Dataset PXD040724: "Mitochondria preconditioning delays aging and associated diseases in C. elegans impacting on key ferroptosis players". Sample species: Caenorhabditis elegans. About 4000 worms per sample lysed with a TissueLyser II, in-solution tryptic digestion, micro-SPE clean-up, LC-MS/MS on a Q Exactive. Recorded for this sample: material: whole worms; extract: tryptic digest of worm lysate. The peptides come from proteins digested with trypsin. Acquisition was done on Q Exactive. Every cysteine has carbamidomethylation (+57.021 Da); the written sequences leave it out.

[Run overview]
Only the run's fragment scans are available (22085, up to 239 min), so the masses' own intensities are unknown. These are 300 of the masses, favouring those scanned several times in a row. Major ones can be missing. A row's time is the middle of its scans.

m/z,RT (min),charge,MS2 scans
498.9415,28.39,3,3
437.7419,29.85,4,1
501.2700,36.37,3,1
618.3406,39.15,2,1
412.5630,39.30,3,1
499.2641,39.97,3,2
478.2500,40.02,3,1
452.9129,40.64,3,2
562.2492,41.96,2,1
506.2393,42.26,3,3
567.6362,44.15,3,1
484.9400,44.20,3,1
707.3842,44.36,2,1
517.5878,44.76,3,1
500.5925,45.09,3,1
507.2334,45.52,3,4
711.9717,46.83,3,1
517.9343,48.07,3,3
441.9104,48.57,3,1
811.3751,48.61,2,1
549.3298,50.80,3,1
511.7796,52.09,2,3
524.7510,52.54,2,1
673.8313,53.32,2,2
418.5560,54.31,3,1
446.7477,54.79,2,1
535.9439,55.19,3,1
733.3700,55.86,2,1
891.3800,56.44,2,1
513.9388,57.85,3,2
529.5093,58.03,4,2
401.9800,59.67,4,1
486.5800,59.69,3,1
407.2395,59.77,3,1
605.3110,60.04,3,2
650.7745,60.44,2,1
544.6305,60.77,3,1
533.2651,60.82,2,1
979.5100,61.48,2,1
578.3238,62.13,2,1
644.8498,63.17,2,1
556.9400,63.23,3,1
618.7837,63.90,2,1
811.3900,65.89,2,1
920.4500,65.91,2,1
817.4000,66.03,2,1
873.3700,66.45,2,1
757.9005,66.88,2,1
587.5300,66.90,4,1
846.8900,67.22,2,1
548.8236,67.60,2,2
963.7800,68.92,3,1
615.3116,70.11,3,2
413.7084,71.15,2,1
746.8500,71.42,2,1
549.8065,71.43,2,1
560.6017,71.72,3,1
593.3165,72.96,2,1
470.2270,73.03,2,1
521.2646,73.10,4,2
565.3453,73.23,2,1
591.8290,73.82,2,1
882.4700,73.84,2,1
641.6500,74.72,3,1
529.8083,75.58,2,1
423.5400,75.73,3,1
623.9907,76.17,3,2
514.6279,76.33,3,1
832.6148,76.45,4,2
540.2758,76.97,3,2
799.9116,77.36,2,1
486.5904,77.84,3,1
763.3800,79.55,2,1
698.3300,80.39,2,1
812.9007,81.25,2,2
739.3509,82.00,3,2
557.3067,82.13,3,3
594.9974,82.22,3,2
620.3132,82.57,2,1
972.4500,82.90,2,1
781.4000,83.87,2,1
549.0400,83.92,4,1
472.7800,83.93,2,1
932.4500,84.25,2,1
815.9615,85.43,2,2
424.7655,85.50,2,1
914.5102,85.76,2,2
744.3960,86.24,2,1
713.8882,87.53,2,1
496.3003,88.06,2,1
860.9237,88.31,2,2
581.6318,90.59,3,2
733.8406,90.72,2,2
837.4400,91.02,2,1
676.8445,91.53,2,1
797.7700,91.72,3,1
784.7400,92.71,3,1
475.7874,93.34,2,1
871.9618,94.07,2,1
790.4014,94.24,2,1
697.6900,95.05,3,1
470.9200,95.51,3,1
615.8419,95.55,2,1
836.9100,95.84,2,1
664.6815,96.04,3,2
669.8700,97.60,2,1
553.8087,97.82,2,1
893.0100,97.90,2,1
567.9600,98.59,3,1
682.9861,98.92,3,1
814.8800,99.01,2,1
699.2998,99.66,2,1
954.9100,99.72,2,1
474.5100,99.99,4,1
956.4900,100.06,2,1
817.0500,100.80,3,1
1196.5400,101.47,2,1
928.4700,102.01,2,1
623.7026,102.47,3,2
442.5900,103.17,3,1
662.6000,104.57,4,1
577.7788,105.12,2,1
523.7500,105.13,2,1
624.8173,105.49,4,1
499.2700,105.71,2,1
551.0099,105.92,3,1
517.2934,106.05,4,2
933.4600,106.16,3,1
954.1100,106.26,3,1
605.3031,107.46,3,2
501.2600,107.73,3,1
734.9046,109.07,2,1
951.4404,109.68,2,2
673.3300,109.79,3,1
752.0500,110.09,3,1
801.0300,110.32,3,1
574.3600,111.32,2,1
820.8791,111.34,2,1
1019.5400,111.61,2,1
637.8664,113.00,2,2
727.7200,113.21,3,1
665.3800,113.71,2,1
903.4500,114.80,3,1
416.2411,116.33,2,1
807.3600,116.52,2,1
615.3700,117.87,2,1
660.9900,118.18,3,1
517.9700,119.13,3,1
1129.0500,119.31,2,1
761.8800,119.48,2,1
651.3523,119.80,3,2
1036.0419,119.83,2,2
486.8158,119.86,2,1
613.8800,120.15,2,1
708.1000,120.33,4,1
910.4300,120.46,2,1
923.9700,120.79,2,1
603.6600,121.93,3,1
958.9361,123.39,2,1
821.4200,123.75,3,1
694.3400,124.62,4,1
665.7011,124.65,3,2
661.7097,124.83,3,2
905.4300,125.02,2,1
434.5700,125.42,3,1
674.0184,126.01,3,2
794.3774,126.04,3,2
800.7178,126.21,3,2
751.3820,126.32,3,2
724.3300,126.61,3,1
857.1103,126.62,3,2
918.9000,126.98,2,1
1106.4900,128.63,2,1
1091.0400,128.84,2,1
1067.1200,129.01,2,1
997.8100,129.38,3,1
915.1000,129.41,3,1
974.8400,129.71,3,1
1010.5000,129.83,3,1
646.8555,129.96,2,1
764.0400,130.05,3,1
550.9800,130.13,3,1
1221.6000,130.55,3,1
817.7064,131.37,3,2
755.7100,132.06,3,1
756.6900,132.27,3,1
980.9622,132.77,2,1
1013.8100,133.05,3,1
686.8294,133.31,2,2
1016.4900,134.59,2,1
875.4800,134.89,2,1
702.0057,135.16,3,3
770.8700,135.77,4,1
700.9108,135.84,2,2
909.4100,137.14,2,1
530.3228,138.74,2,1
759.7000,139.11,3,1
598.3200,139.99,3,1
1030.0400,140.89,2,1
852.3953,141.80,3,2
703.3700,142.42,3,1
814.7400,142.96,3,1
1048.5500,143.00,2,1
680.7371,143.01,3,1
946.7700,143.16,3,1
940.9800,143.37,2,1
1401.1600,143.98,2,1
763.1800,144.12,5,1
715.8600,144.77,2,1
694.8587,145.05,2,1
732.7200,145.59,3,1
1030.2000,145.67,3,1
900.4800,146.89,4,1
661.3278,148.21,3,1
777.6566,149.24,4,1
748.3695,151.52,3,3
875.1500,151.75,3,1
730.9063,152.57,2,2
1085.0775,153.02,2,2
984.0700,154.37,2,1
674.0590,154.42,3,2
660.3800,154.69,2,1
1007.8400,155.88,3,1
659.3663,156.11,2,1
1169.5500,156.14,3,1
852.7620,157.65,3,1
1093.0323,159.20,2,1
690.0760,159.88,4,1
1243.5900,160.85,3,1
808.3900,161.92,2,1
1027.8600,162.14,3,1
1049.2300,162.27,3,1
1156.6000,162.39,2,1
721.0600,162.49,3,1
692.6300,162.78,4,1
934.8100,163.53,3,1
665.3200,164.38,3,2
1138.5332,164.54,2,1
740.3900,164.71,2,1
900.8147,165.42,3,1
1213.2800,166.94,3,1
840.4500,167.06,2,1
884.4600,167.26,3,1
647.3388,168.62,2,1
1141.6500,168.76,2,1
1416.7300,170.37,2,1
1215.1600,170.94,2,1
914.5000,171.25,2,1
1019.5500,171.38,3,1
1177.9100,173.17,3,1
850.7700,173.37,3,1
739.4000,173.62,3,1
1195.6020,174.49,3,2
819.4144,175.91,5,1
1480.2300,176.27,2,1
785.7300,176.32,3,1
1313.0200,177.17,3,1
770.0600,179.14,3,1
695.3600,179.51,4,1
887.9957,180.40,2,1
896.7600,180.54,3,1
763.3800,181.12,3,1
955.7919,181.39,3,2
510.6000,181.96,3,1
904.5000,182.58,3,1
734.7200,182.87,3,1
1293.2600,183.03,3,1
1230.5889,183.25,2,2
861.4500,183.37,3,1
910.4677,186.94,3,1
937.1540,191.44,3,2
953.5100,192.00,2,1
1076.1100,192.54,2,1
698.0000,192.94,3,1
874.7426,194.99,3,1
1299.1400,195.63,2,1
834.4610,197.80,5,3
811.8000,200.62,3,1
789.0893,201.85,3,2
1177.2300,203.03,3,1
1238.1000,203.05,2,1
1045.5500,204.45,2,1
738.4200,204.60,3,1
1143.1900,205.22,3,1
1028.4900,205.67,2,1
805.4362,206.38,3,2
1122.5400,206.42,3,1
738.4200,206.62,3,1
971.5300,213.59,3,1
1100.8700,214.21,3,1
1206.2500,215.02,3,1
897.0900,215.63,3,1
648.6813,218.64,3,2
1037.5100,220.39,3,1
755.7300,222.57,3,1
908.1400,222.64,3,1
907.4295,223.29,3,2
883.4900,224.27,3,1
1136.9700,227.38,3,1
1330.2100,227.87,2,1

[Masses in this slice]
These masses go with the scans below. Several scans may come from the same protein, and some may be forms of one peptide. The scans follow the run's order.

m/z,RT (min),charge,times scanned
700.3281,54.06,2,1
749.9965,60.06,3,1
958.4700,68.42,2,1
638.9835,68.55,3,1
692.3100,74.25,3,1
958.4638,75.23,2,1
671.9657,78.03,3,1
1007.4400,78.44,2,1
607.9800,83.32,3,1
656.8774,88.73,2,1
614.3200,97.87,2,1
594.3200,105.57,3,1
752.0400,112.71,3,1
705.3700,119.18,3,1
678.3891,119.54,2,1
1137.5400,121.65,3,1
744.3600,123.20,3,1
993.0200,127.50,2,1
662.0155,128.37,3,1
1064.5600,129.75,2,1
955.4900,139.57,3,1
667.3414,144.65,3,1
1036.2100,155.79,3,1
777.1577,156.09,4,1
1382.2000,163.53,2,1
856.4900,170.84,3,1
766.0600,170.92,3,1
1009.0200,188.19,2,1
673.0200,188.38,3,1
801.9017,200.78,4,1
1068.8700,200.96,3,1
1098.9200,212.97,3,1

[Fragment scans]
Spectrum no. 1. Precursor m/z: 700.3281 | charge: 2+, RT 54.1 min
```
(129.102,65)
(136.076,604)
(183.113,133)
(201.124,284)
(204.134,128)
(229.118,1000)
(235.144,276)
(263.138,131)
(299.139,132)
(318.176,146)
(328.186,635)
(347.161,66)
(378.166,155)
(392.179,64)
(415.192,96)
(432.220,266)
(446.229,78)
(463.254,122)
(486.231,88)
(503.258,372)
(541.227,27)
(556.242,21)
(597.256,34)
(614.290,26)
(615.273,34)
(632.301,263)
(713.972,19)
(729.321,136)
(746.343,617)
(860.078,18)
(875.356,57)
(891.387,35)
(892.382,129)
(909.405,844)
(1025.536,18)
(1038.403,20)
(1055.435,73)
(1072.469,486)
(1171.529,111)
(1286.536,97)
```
Top candidate: IDVYYNEANNGK 99%
From: Tubulin beta-2 chain (tbb-2, P52275)
Matched peaks: 229.118: b2, 909.405: y8, 328.186: b3, 746.343: y7, 136.076: Y immonium, 1072.469: y9, 503.258: y5, 201.124: a2, 235.144: internal VY-CO, 432.220: y4, 632.301: y6, 378.166: internal DVY, 318.176: y3, 729.321: y7-NH3, 263.138: internal VY, 892.382: y8-NH3, 204.134: y2, 1171.529: y10, 415.192: y4-NH3, 486.231: y5-NH3, 1055.435: y9-NH3, 129.102: y1-H2O, 891.387: y8-H2O, 615.273: y6-NH3, 541.227: internal DVYY, 614.290: y6-H2O

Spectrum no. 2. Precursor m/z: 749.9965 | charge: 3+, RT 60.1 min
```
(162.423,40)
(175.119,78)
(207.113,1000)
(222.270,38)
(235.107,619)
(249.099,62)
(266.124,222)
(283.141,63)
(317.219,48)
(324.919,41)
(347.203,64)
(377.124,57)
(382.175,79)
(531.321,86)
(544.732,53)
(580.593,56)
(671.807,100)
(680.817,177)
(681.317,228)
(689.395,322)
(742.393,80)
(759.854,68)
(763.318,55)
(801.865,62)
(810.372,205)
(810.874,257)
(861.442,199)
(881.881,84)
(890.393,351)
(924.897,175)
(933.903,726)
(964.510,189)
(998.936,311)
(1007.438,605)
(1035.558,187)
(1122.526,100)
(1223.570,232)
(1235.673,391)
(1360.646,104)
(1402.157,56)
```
Top candidate: AYFSCTSAHTCTGDGTALTAR 99%
From: Succinate dehydrogenase [ubiquinone] flavoprotein subunit, mitochondrial (sdha-2, O44954)
Matched peaks: 207.113: a2, 933.903: y18++, 235.107: b2, 1007.438: y19++, 890.393: y17++, 689.395: y7, 998.936: y19-NH3++, 810.874: y16++ iso1, 1223.570: y12, 681.317: y13++ iso1, 810.372: y16++, 861.442: y9, 680.817: y13++, 924.897: y18-H2O++, 1360.646: y13, 1122.526: y11, 671.807: y13-H2O++, 531.321: y5, 881.881: y17-NH3++, 382.175: b3, 175.119: y1, 759.854: y15++, 347.203: y3, 801.865: y16-NH3++

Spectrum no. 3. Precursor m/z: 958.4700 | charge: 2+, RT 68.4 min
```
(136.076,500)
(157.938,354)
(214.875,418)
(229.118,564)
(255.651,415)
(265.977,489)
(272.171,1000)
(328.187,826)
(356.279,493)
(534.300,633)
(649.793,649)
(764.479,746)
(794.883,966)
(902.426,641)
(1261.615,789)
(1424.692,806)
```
Top candidate: IDVYYNEANNGKYVPR as its M+1 isotope 90%
From: Tubulin beta-2 chain (tbb-2, P52275)
Matched peaks: 272.171: y2, 328.187: b3, 1424.692: y12, 1261.615: y11, 534.300: y4, 229.118: b2, 136.076: Y immonium

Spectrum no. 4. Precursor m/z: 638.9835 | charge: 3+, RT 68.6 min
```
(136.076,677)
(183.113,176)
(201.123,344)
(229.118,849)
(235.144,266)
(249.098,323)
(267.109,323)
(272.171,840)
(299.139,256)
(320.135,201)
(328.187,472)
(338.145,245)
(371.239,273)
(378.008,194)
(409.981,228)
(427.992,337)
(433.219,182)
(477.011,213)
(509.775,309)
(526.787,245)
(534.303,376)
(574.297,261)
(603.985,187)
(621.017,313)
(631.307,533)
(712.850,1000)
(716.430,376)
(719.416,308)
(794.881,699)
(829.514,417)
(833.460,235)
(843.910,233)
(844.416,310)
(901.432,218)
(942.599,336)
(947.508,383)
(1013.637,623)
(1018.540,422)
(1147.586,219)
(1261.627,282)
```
Compared with scan 1, this peptide measures about 515.29 Da heavier. Recurring here: scan 1's b2 and b3. Shifted by that mass: that scan's y2 to 719.416 (y6 here), y3 to 833.460 (y7 here), y4 to 947.508 (y8 here), y5 to 1018.540 (y9 here), y6 to 1147.586 (y10 here).
Top candidate: IDVYYNEANNGKYVPR 99%
From: Tubulin beta-2 chain (tbb-2, P52275)
Matched peaks: 712.850: y12++, 229.118: b2, 272.171: y2, 136.076: Y immonium, 328.187: b3, 1018.540: y9, 947.508: y8, 534.303: y4, 201.123: a2, 844.416: y14++ iso1, 509.775: y9++, 719.416: y6, 1261.627: y11, 371.239: y3, 574.297: y10++, 833.460: y7, 843.910: y14++, 1147.586: y10, 901.432: y15++

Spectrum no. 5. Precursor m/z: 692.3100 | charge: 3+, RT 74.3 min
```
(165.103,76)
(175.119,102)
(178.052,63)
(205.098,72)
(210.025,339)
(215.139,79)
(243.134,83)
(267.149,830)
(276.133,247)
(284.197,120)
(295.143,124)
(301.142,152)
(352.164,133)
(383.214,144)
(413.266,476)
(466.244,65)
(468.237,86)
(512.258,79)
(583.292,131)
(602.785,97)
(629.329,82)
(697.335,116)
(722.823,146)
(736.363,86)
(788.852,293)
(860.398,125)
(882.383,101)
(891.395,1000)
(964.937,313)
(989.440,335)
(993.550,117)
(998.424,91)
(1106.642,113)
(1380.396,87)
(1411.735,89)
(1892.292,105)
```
Top candidate: FFGFDQESKEYNAEAHR 99%
From: Large ribosomal subunit protein uL18 (rpl-5, P49405)
Matched peaks: 267.149: a2, 989.440: y8, 788.852: y13++, 722.823: y12-NH3++, 383.214: y3, 352.164: b3, 583.292: y5, 860.398: y7, 295.143: b2, 697.335: y6, 175.119: y1, 882.383: b15++, 602.785: y10++, 512.258: y4, 205.098: internal FG

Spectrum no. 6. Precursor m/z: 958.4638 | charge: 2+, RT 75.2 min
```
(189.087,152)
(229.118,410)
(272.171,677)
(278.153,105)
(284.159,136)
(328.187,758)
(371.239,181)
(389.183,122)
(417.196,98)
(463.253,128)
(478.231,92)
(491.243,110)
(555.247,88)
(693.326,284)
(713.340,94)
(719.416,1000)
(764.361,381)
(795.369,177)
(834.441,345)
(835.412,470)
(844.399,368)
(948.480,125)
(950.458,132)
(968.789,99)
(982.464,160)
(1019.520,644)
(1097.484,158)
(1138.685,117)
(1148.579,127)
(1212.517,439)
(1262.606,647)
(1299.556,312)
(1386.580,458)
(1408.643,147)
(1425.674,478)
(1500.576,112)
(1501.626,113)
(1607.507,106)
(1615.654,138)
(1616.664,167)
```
Against scan 4, the neutral mass is about 0.98 Da heavier. Recurring here: that scan's b2, b3, y2, y3 and y6. Moved by the same mass: scan 4's y7 to 834.441, y8 to 948.480, y9 to 1019.520, y10 to 1148.579, y11 to 1262.606.
Top candidate: IDVYYNEANN(deam)GKYVPR 99%
From: Tubulin beta-2 chain (tbb-2, P52275)
Matched peaks: 719.416: y6, 328.187: b3, 272.171: y2, 1262.606: y11, 1019.520: y9, 1425.674: y12, 835.412: y14-H2O++, 229.118: b2, 844.399: y14++, 834.441: y7, 371.239: y3, 1408.643: y12-NH3, 463.253: a4, 1148.579: y10, 948.480: y8, 491.243: b4, 713.340: y12++

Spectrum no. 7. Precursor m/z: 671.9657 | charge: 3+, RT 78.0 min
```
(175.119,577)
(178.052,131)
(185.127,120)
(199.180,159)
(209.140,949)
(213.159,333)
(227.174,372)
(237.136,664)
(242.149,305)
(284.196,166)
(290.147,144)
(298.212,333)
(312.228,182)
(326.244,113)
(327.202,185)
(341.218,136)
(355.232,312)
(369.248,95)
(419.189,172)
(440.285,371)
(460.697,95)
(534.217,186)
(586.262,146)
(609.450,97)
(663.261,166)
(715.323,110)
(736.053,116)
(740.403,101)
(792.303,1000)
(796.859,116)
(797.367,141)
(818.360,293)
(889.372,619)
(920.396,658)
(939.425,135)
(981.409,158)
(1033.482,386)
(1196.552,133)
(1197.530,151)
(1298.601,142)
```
Top candidate: HVADYMTYLKEEDEDR 99%
From: Large ribosomal subunit protein uL18 (rpl-5, P49405)
Matched peaks: 792.303: y6, 209.140: a2, 237.136: b2, 920.396: y7, 889.372: y14++, 175.119: y1, 1033.482: y8, 818.360: b7, 534.217: y4, 419.189: y3, 663.261: y5, 981.409: b8, 586.262: b5, 290.147: y2, 1196.552: y9, 460.697: y7++

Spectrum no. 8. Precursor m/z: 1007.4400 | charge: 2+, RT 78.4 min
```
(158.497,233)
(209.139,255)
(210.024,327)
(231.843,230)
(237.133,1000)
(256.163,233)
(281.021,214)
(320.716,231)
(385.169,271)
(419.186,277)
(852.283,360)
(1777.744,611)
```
Top candidate: HVADYMTYLKEEDEDR 60%; alternatively another sequence or form 40%
From: Large ribosomal subunit protein uL18 (rpl-5, P49405), if the peptide is right
Matched peaks: 237.133: b2, 1777.744: y14, 419.186: y3, 209.139: a2

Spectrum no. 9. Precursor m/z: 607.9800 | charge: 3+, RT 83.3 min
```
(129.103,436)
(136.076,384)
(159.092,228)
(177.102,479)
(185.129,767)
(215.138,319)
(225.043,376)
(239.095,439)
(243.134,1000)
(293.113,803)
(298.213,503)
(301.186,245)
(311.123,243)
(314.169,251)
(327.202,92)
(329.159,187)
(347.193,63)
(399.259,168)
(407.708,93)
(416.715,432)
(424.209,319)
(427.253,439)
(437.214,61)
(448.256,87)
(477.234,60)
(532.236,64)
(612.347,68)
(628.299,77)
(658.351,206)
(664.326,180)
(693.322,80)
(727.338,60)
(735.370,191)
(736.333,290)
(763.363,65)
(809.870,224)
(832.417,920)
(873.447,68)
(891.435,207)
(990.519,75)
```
Top candidate: YSKQPTWVPATDFPGK 90%
From: Reticulon-like protein (ret-1, Q23188)
Matched peaks: 832.417: y8, 129.103: y1-H2O, 416.715: y8++, 136.076: Y immonium, 301.186: y3, 159.092: W immonium, 891.435: b7, 735.370: y7, 664.326: y6, 407.708: y8-H2O++, 448.256: y4, 990.519: b8, 532.236: internal PATDF, 437.214: b7-H2O++

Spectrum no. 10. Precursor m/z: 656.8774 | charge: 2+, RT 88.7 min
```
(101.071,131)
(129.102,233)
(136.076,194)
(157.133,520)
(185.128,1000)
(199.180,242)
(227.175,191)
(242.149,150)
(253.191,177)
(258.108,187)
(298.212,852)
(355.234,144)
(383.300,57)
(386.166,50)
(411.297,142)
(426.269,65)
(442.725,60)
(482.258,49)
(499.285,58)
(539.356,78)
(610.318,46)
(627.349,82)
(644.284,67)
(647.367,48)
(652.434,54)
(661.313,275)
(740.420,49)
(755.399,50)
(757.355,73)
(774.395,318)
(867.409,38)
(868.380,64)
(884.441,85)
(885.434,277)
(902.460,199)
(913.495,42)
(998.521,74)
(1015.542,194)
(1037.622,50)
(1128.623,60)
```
Top candidate: ALLLQLKEQQE 99%
From: Large ribosomal subunit protein uL18 (rpl-5, P49405)
Matched peaks: 185.128: b2, 298.212: b3, 157.133: a2, 774.395: y6, 885.434: y7-NH3, 661.313: y5, 199.180: internal LL-CO, 902.460: y7, 1015.542: y8, 227.175: internal LL, 258.108: y2-H2O, 242.149: internal LQ, 355.234: internal LLQ, 411.297: b4, 101.071: Q immonium, 884.441: y7-H2O, 539.356: b5, 998.521: y8-NH3, 644.284: y5-NH3, 442.725: y7-H2O++, 1128.623: y9, 499.285: internal QLKE, 383.300: a4, 652.434: b6, 386.166: y3-H2O, 1037.622: b9

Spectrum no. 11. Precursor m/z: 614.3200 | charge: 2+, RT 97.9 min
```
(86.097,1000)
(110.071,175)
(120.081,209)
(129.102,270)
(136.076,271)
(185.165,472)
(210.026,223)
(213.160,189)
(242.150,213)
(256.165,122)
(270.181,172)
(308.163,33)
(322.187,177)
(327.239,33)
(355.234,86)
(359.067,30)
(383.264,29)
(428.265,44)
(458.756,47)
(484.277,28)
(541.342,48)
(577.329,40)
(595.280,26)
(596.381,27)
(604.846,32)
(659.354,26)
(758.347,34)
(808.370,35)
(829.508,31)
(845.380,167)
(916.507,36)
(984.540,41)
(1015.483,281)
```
Top candidate: IVGLSYTGDFR 99%
From: Phosphatidate cytidylyltransferase, mitochondrial (Y71F9B.2, Q9N4G7)
Matched peaks: 86.097: L/I immonium, 185.165: a2, 1015.483: y9, 136.076: Y immonium, 120.081: F immonium, 213.160: b2, 322.187: y2, 270.181: b3, 845.380: y7, 758.347: y6, 383.264: b4, 595.280: y5

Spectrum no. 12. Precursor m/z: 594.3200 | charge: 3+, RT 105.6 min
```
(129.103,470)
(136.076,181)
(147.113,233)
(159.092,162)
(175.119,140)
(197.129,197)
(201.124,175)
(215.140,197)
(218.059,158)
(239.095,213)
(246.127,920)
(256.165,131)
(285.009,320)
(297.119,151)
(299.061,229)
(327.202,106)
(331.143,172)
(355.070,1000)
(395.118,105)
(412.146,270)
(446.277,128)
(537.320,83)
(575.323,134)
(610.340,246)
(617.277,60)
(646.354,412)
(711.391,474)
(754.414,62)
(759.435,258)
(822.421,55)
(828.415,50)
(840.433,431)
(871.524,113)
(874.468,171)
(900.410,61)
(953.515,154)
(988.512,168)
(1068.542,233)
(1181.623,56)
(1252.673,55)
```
Top candidate: CIGVVALDIETGQIHR 99%
From: Succinate dehydrogenase [ubiquinone] flavoprotein subunit, mitochondrial (sdha-2, O44954)
Matched peaks: 246.127: a2, 711.391: y6, 840.433: y7, 610.340: y5, 1068.542: y9, 331.143: b3, 953.515: y8, 175.119: y1, 256.165: internal GVV, 327.202: internal GVVA, 754.414: y14++, 1181.623: y10, 1252.673: y11, 822.421: y7-H2O
Likely also present: EANDLAEWIK/2 at m/z 594.80, with 147.113: y1, 446.277: y3, 646.354: y5, 759.435: y6, 874.468: y7, 988.512: y8

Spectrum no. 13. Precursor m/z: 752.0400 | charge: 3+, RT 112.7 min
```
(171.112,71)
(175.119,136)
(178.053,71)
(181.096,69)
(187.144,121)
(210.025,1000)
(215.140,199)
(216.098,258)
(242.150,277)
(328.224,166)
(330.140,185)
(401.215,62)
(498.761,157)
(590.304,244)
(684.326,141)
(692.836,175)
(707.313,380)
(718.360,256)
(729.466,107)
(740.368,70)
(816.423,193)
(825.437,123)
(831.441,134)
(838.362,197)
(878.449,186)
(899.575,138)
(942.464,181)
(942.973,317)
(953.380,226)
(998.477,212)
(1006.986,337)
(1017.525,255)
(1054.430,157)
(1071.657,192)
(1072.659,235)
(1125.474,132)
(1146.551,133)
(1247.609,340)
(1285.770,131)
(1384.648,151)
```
Top candidate: GAIEESAVLHTEGELQGLNMR 99%
From: Probable isocitrate dehydrogenase [NAD] subunit beta, mitochondrial (idhb-1, Q93353)
Matched peaks: 1247.609: y11, 1006.986: y18++, 942.973: y17++ iso1, 242.150: b3, 718.360: y6, 1017.525: y9, 590.304: y5, 998.477: y18-NH3++, 942.464: y17++, 692.836: y12++, 1384.648: y12, 684.326: y12-NH3++, 175.119: y1, 831.441: y7, 1146.551: y10, 825.437: y15-H2O++, 740.368: y13-H2O++

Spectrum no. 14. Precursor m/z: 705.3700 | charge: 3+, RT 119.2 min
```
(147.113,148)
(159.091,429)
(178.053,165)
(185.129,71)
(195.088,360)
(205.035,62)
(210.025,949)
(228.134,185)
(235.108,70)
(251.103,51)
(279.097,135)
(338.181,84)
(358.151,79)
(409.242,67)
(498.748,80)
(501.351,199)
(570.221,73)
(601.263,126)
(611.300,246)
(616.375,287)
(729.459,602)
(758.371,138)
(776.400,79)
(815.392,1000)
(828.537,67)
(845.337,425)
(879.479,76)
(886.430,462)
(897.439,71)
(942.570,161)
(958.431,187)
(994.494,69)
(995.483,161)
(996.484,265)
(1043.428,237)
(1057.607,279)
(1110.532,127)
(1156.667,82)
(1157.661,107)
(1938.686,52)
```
Top candidate: GHYTEGAELVDNVLDVVRK 99%
From: a variant or close relative of Tubulin beta-2 chain (tbb-2, P52275)
Matched peaks: 729.459: y6, 845.337: b8, 195.088: b2, 616.375: y5, 1057.607: y9, 501.351: y4, 958.431: b9, 942.570: y8, 147.113: y1, 1157.661: y10 iso1, 1156.667: y10, 358.151: b3, 570.221: b5-H2O, 897.439: b17-H2O++, 828.537: y7

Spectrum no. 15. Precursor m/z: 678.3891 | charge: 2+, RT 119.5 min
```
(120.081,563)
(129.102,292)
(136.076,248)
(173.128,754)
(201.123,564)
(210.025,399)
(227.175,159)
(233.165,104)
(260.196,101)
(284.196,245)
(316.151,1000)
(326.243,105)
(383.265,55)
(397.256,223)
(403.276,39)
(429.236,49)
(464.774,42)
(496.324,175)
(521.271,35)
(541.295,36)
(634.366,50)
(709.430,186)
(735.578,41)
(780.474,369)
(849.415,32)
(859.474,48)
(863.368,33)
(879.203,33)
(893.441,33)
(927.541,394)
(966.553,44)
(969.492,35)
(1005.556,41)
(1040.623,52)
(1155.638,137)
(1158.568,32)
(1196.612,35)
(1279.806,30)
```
Top candidate: SLDLFANVVHIK 99%
From: Probable isocitrate dehydrogenase [NAD] subunit beta, mitochondrial (idhb-1, Q93353)
Matched peaks: 316.151: b3, 173.128: a2, 201.123: b2, 120.081: F immonium, 927.541: y8, 780.474: y7, 129.102: y1-H2O, 397.256: y3, 709.430: y6, 496.324: y4, 260.196: y2, 1040.623: y9, 429.236: b4

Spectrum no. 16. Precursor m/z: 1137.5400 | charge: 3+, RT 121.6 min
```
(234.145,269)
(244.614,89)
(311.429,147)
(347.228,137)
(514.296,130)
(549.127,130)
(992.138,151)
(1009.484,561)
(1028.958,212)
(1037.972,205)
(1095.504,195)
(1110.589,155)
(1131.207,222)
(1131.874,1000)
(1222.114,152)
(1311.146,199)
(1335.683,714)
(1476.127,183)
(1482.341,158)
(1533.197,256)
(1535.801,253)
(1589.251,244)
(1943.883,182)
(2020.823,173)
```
Top candidate: KEAEGCDCLQGFQLTHSLGGGTGSGMGTLLISK as its M+1 isotope 40%; alternatively KEAEGCDCLQ(deam)GFQLTHSLGGGTGSGMGTLLISK 10%; alternatively KEAEGCDCLQGFQ(deam)LTHSLGGGTGSGMGTLLISK 10%; alternatively another sequence or form 40%
From: Tubulin beta-2 chain (tbb-2, P52275), if the peptide is right
Matched peaks (best match): 1335.683: y15, 234.145: y2, 1535.801: y17, 1131.207: precursor-H2O+++, 1028.958: b18-H2O++, 1037.972: b18++, 1222.114: y25-NH3++, 347.228: y3

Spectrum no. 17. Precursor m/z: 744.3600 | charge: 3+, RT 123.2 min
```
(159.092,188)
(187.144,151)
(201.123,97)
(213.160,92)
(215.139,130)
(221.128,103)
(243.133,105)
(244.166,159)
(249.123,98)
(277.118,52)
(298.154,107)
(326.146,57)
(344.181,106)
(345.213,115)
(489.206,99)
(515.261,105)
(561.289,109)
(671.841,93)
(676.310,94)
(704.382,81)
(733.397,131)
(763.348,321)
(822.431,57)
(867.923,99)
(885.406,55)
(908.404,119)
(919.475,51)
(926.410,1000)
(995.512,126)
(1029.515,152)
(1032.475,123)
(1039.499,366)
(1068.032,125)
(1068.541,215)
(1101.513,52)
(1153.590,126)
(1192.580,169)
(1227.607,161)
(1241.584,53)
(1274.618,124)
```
Top candidate: WKFELPNNYIYSDTDTPK 99%
From: Transthyretin-like family protein (ttr-35, Q19694)
Matched peaks: 926.410: y8, 1039.499: y9, 763.348: y7, 159.092: W immonium, 1192.580: b9, 244.166: y2, 1029.515: b8, 215.139: internal EL-CO, 908.404: y8-H2O, 345.213: y3, 561.289: y5, 298.154: b2-NH3, 344.181: b5-NH3++, 243.133: internal EL, 515.261: b8++, 249.123: internal FE-CO, 676.310: y6, 704.382: b5, 326.146: internal PNN, 277.118: internal FE

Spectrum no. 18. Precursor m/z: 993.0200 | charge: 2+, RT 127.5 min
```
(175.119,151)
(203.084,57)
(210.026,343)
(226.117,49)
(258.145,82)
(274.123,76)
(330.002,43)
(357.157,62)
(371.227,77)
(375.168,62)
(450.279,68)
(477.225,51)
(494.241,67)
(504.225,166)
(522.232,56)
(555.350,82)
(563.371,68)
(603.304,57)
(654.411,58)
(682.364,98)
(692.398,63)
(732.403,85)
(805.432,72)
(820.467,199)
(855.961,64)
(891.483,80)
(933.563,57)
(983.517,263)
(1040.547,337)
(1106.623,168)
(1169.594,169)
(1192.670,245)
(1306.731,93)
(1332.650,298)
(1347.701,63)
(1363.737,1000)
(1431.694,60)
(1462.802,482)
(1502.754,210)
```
Top candidate: MAATFVGNSTAIQELFKR as its M+1 isotope 99%
From: Tubulin beta-2 chain (tbb-2, P52275) (or a close relative)
Matched peaks: 1363.737: y12, 1462.802: y13, 983.517: precursor-H2O++, 1192.670: y10, 820.467: y6, 504.225: b5-H2O, 175.119: y1, 682.364: y12++, 1306.731: y11, 891.483: y16++, 274.123: b3, 805.432: y14++, 563.371: y4, 450.279: y3, 494.241: a5, 855.961: y15++, 692.398: y5, 375.168: b4, 357.157: b4-H2O, 203.084: b2, 933.563: y7, 603.304: b6-H2O, 522.232: b5

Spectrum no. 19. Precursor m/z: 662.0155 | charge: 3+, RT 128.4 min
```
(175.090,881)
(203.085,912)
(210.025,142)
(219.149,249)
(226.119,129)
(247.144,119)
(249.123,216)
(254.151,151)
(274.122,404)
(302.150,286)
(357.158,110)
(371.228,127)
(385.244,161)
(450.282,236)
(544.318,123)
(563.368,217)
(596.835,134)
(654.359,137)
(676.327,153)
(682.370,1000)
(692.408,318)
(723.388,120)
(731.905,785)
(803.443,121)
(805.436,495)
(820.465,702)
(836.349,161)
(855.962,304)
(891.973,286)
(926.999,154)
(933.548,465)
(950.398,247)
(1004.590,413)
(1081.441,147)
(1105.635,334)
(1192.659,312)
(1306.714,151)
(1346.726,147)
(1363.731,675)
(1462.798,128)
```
Top candidate: MAATFVGNSTAIQELFKR 99%
From: Tubulin beta-2 chain (tbb-2, P52275) (or a close relative)
Matched peaks: 682.370: y12++, 203.085: b2, 175.090: a2, 731.905: y13++, 820.465: y6, 1363.731: y12, 805.436: y14++, 933.548: y7, 1004.590: y8, 274.122: b3, 1105.635: y9, 692.408: y5, 1192.659: y10, 855.962: y15++, 219.149: internal FV-CO, 450.282: y3, 563.368: y4, 249.123: internal TF, 926.999: y17++, 1306.714: y11, 596.835: y10++, 1462.798: y13, 544.318: y9-H2O++, 803.443: y6-NH3, 723.388: y13-NH3++, 247.144: internal FV, 357.158: b4-H2O

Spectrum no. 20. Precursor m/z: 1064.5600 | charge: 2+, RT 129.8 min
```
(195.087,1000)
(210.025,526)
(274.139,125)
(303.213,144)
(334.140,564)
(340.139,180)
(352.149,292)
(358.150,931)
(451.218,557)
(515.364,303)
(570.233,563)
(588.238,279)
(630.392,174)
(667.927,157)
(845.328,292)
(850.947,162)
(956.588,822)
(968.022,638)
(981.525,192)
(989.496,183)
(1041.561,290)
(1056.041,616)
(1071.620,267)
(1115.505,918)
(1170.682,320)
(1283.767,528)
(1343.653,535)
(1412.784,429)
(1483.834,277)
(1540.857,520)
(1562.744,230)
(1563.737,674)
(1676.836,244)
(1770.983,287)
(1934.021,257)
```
Top candidate: GHYTEGAELVDNVLDVIRK 99%
From: Tubulin beta-2 chain (tbb-2, P52275)
Matched peaks: 195.087: b2, 358.150: b3, 956.588: y8, 1056.041: precursor-NH3++, 570.233: b5-H2O, 1283.767: y11, 1540.857: y14, 1170.682: y10, 515.364: y4, 845.328: b8, 588.238: b5, 1483.834: y13, 1071.620: y9, 1934.021: y17, 340.139: b3-H2O, 630.392: y5, 303.213: y2

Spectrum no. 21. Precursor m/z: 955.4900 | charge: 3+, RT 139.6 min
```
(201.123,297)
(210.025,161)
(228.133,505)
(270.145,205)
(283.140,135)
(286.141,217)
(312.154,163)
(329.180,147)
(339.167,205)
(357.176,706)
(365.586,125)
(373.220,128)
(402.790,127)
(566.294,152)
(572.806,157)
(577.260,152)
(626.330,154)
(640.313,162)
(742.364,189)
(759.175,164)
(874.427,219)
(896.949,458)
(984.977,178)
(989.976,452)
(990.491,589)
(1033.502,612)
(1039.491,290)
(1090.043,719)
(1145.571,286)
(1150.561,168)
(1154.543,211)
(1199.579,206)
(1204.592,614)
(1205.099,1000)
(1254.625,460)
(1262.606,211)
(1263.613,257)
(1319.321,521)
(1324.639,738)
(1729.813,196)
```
Top candidate: unknown

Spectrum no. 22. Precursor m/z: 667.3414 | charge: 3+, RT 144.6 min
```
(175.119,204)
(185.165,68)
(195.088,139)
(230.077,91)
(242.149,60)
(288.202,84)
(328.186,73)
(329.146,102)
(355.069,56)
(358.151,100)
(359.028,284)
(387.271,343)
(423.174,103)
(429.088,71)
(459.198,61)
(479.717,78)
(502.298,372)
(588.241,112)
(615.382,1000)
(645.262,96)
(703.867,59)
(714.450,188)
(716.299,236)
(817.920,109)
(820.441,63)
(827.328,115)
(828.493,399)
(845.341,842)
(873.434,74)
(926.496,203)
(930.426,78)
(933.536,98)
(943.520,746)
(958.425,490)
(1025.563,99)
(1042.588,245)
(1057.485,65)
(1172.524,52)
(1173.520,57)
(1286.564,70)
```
Relative to scan 20, the neutral mass is about 128.10 Da lighter. Recurring here: that scan's b2, b3, b5 and b8. Shifted by that mass: that scan's y4 to 387.271 (y3 here), y5 to 502.298 (y4 here), y8 to 828.493 (y7 here), y9 to 943.520 (y8 here), y10 to 1042.588 (y9 here).
Top candidate: GHYTEGAELVDNVLDVIR 99%
From: Tubulin beta-2 chain (tbb-2, P52275)
Matched peaks: 615.382: y5, 845.341: b8, 943.520: y8, 958.425: b9, 828.493: y7, 502.298: y4, 387.271: y3, 1042.588: y9, 716.299: b7, 175.119: y1, 926.496: y8-NH3, 714.450: y6, 195.088: b2, 827.328: b8-H2O, 588.241: b5, 423.174: b8++, 329.146: internal VDN, 358.151: b3, 1025.563: y9-NH3, 645.262: b6, 230.077: internal DN, 288.202: y2, 479.717: b9++, 930.426: a9, 328.186: internal LVD, 1286.564: b12, 1057.485: b10, 459.198: b4, 1173.520: b11 iso1, 1172.524: b11

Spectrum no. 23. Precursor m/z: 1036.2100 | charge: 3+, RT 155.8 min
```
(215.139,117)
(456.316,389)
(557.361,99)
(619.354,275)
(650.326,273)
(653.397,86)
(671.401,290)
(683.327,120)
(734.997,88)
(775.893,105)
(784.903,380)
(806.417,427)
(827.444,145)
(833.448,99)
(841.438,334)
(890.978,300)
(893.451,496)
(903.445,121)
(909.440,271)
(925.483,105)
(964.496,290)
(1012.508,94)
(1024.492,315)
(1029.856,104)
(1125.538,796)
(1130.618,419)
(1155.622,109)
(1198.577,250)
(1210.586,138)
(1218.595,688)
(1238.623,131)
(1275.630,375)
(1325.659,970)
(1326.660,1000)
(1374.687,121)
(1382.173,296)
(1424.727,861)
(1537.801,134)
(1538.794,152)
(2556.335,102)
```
Top candidate: TLKLTNPTYGDLNHLVSLTMSGVTTCLR as its M+1 isotope 99%
From: Tubulin beta-2 chain (tbb-2, P52275)
Matched peaks: 1326.660: y12 iso1, 1325.659: y12, 1424.727: y13, 1125.538: y10, 893.451: y8, 806.417: y7, 456.316: b4, 784.903: b14++, 841.438: b15++, 1024.492: y9, 890.978: b16++, 1382.173: y25++, 964.496: y26+++, 671.401: b6, 650.326: y5, 1538.794: y14 iso1, 1537.801: y14, 1238.623: y11, 215.139: b2, 775.893: b14-H2O++, 925.483: b17-H2O++, 1029.856: precursor-H2O+++, 557.361: b5, 653.397: b6-H2O

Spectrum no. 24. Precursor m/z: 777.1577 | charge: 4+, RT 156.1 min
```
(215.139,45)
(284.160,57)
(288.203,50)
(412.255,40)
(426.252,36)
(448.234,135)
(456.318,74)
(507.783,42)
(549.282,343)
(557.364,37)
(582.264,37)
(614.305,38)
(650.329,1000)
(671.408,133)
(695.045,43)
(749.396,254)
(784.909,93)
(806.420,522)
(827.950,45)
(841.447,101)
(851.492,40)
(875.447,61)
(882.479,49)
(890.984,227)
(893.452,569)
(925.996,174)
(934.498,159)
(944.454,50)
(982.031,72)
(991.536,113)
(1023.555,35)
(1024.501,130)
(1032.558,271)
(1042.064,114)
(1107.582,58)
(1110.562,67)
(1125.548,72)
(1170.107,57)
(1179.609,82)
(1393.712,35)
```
Top candidate: TLKLTNPTYGDLNHLVSLTMSGVTTCLR 99%
From: Tubulin beta-2 chain (tbb-2, P52275)
Matched peaks: 650.329: y5, 893.452: y8, 806.420: y7, 549.282: y4, 749.396: y6, 890.984: b16++, 934.498: b17++, 448.234: y3, 671.408: b6, 1024.501: y9, 841.447: b15++, 784.909: b14++, 456.318: b4, 1125.548: y10, 982.031: b18-H2O++, 875.447: y8-H2O, 1170.107: b22-H2O++, 288.203: y2, 215.139: b2, 507.783: b9-H2O++, 851.492: b8-H2O, 557.364: b5, 426.252: b8-H2O++

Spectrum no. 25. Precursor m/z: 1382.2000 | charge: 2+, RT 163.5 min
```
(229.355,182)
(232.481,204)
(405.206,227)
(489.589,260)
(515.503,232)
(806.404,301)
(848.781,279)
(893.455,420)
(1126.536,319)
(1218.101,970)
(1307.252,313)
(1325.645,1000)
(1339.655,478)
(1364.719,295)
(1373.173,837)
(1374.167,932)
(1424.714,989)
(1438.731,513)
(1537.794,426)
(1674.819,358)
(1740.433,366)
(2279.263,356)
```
Top candidate: LTNPTYGDLNHLVSLTMSGVTTCLR 90%
From: Tubulin beta-2 chain (tbb-2, P52275)
Matched peaks: 1325.645: y12, 1424.714: y13, 1218.101: y22++, 1373.173: precursor-H2O++, 1438.731: b13, 1339.655: b12, 1537.794: y14, 893.455: y8, 806.404: y7

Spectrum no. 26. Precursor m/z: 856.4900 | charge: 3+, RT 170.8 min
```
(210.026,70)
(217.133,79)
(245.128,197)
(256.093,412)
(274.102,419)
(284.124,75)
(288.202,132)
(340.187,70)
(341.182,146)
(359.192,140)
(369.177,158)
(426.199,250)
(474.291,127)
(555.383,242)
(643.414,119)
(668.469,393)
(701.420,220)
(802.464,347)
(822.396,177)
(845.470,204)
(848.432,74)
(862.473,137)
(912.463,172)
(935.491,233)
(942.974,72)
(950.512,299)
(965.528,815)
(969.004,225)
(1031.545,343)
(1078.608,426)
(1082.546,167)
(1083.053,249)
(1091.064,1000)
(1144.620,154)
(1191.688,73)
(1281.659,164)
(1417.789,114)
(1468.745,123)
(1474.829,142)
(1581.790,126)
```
Top candidate: LKVTIIPGDGVGPELIYTVQDIVK 90%
From: Probable isocitrate dehydrogenase [NAD] subunit beta, mitochondrial (idhb-1, Q93353)
Matched peaks: 965.528: y8, 1078.608: y9, 668.469: b6, 802.464: y7, 950.512: y18++, 426.199: internal PGDGV, 555.383: b5, 701.420: y6, 1474.829: y13, 474.291: y4, 1417.789: y12, 284.124: internal GPE, 1191.688: y10, 340.187: internal PEL

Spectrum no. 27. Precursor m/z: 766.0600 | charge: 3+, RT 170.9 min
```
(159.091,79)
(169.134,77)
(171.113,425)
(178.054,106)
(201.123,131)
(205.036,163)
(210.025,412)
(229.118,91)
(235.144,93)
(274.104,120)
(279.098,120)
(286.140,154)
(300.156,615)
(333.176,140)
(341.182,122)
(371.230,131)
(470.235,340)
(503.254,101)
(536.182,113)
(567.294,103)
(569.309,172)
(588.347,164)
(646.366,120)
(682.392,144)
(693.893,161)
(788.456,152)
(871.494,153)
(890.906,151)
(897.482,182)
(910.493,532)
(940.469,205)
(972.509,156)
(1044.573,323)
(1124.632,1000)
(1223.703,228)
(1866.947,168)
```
Top candidate: unidentified

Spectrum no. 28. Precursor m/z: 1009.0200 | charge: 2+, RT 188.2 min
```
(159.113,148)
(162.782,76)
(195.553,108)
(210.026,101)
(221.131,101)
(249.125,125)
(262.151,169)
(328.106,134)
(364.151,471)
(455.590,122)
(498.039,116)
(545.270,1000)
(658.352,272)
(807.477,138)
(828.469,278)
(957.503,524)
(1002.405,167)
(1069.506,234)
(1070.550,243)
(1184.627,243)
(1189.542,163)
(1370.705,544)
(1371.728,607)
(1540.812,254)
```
Top candidate: TFDIGIWNLEGILPGESR 99%
From: Transthyretin-like family protein (ttr-35, Q19694)
Matched peaks: 545.270: y5, 1370.705: y12, 957.503: y9, 364.151: b3, 658.352: y6, 1540.812: y14, 1184.627: y11, 262.151: y2, 249.125: b2, 221.131: a2

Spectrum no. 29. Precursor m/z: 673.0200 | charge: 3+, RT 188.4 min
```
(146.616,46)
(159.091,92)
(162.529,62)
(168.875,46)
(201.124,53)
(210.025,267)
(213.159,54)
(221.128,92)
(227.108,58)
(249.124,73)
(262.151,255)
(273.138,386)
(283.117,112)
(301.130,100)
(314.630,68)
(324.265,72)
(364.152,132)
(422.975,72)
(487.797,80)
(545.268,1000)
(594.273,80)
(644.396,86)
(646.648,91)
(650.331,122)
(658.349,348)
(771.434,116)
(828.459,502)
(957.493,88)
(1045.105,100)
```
Same neutral mass as scan 28, in a different charge state and at about the same time. Recurring here: that scan's b2, b3, y2, y5, y6 and y9.
Top candidate: TFDIGIWNLEGILPGESR 90%
From: Transthyretin-like family protein (ttr-35, Q19694)
Matched peaks: 545.268: y5, 828.459: y8, 273.138: y5++, 658.349: y6, 262.151: y2, 364.152: b3, 771.434: y7, 301.130: internal WN, 221.128: a2, 159.091: W immonium, 957.493: y9, 249.124: b2

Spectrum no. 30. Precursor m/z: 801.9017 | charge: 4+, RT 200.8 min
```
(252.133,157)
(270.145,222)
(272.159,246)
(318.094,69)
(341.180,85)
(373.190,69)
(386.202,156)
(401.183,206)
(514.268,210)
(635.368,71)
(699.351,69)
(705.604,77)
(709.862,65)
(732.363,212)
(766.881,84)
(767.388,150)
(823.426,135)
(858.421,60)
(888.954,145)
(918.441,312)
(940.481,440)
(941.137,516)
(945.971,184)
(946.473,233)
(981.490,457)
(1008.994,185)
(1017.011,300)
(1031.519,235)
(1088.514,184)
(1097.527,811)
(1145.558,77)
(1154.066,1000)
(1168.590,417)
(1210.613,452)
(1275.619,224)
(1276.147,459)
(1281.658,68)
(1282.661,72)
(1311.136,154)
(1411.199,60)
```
Top candidate: SIANPTAMILCAANMLNHLHLDAWGNSLR 99%
From: Probable isocitrate dehydrogenase [NAD] subunit beta, mitochondrial (idhb-1, Q93353)
Matched peaks: 981.490: y17++, 940.481: y25+++, 1168.590: y10, 918.441: y8, 1017.011: y18++, 272.159: b3, 1031.519: y9, 946.473: y16++ iso1, 1275.619: y22++, 270.145: internal PTA, 514.268: internal PTAMI, 401.183: internal PTAM, 1088.514: y19-NH3++, 945.971: y16++, 252.133: internal PTA-H2O, 386.202: b4, 1311.136: y23++, 767.388: y13++ iso1, 888.954: y15++, 823.426: y14++, 766.881: y13++, 1282.661: y11 iso1, 1281.658: y11, 709.862: y12++

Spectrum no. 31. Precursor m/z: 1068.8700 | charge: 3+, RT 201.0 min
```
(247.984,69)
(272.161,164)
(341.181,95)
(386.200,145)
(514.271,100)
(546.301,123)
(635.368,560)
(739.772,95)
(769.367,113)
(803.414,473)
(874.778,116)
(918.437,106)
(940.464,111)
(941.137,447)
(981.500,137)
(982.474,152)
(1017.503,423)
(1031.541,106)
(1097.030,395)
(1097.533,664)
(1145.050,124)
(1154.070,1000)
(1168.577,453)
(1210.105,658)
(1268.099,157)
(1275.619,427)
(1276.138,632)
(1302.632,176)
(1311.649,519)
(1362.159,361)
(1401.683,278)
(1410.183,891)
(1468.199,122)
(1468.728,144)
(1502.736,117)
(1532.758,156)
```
Same neutral mass as scan 30, at another charge and at about the same time. The peaks in common include scan 30's b3, b4, y8, y9, y10, y17++ and y22++.
Top candidate: SIANPTAMILCAANMLNHLHLDAWGNSLR 90%
From: Probable isocitrate dehydrogenase [NAD] subunit beta, mitochondrial (idhb-1, Q93353)
Matched peaks: 1410.183: y25++, 1097.533: y19++ iso1, 1210.105: y21++, 803.414: y7, 1168.577: y10, 1275.619: y22++, 1097.030: y19++, 1401.683: y12-NH3, 1302.632: y23-NH3++, 272.161: b3, 1532.758: y13, 386.200: b4, 981.500: y17++, 1145.050: y20-NH3++, 546.301: y5, 1502.736: y27++, 769.367: b8-NH3, 1031.541: y9, 918.437: y8, 514.271: internal PTAMI

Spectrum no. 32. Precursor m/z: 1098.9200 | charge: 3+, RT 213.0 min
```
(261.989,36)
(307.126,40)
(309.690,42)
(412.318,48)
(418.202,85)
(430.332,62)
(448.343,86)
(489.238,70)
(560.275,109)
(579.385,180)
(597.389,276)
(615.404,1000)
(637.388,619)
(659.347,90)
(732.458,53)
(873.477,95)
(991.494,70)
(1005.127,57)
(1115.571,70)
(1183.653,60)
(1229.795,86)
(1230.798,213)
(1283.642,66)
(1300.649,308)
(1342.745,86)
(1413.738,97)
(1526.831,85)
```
Top candidate: VWNSELVETLELQNLLINANQTIVAAENR 90%
From: Succinate dehydrogenase [ubiquinone] flavoprotein subunit, mitochondrial (sdha-2, O44954)
Matched peaks: 1300.649: b11, 560.275: y5, 1413.738: b12, 873.477: y8, 659.347: y6, 1526.831: y14, 418.202: y3, 489.238: y4, 1115.571: y10, 1283.642: y12-NH3

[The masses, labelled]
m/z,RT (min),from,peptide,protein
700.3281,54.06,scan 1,IDVYYNEANNGK,tbb-2
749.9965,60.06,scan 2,AYFSCTSAHTCTGDGTALTAR,sdha-2
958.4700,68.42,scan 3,IDVYYNEANNGKYVPR as its M+1 isotope,tbb-2
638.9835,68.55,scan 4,IDVYYNEANNGKYVPR,tbb-2
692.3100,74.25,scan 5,FFGFDQESKEYNAEAHR,rpl-5
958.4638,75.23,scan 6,IDVYYNEANN(deam)GKYVPR,tbb-2
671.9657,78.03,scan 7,HVADYMTYLKEEDEDR,rpl-5
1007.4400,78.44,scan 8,HVADYMTYLKEEDEDR (uncertain),"rpl-5, if the peptide is right"
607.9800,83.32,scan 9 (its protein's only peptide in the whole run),YSKQPTWVPATDFPGK,ret-1 (rests on one peptide)
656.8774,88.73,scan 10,ALLLQLKEQQE,rpl-5
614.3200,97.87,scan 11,IVGLSYTGDFR,Y71F9B.2
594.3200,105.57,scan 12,CIGVVALDIETGQIHR,sdha-2
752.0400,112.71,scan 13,GAIEESAVLHTEGELQGLNMR,idhb-1
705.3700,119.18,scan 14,GHYTEGAELVDNVLDVVRK,a variant or close relative of tbb-2
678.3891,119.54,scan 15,SLDLFANVVHIK,idhb-1
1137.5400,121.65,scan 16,KEAEGCDCLQGFQLTHSLGGGTGSGMGTLLISK as its M+1 isotope (only a guess),"tbb-2, if the peptide is right"
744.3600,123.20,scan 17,WKFELPNNYIYSDTDTPK,ttr-35
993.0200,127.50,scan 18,MAATFVGNSTAIQELFKR as its M+1 isotope,tbb-2 (or a close relative)
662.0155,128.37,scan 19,MAATFVGNSTAIQELFKR,tbb-2 (or a close relative)
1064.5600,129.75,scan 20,GHYTEGAELVDNVLDVIRK,tbb-2
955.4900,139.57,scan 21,unlabelled,-
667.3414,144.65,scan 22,GHYTEGAELVDNVLDVIR,tbb-2
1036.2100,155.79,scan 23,TLKLTNPTYGDLNHLVSLTMSGVTTCLR as its M+1 isotope,tbb-2
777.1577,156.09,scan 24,TLKLTNPTYGDLNHLVSLTMSGVTTCLR,tbb-2
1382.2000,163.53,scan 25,LTNPTYGDLNHLVSLTMSGVTTCLR,tbb-2
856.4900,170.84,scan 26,LKVTIIPGDGVGPELIYTVQDIVK,idhb-1
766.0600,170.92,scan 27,unlabelled,-
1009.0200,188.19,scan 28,TFDIGIWNLEGILPGESR,ttr-35
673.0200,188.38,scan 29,TFDIGIWNLEGILPGESR,ttr-35
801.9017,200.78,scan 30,SIANPTAMILCAANMLNHLHLDAWGNSLR,idhb-1
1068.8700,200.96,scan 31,SIANPTAMILCAANMLNHLHLDAWGNSLR,idhb-1
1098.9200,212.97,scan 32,VWNSELVETLELQNLLINANQTIVAAENR,sdha-2

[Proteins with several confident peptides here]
- Scans 1, 3, 4, 6, 14, 18, 19, 20, 22, 23, 24 and 25: 8 peptides of Tubulin beta-2 chain (tbb-2, P52275) or of its close relatives. Scan 16 may belong here too.
- Scans 2, 12 and 32: 3 peptides of Succinate dehydrogenase [ubiquinone] flavoprotein subunit, mitochondrial (sdha-2, O44954). These scans cover residues 205-220, 236-256 and 533-561 of its 640 residues.
- Scans 5, 7 and 10: 3 peptides of Large ribosomal subunit protein uL18 (rpl-5, P49405). These scans cover residues 179-195, 202-217 and 283-293 of its 293 residues. Scan 8 may belong here too.
- Scans 13, 15, 26, 30 and 31: 4 peptides of Probable isocitrate dehydrogenase [NAD] subunit beta, mitochondrial (idhb-1, Q93353). These scans cover residues 43-66, 107-127, 131-142 and 315-343 of its 379 residues.
- Scans 17, 28 and 29: 2 peptides of Transthyretin-like family protein (ttr-35, Q19694). These scans cover residues 106-141 of its 145 residues.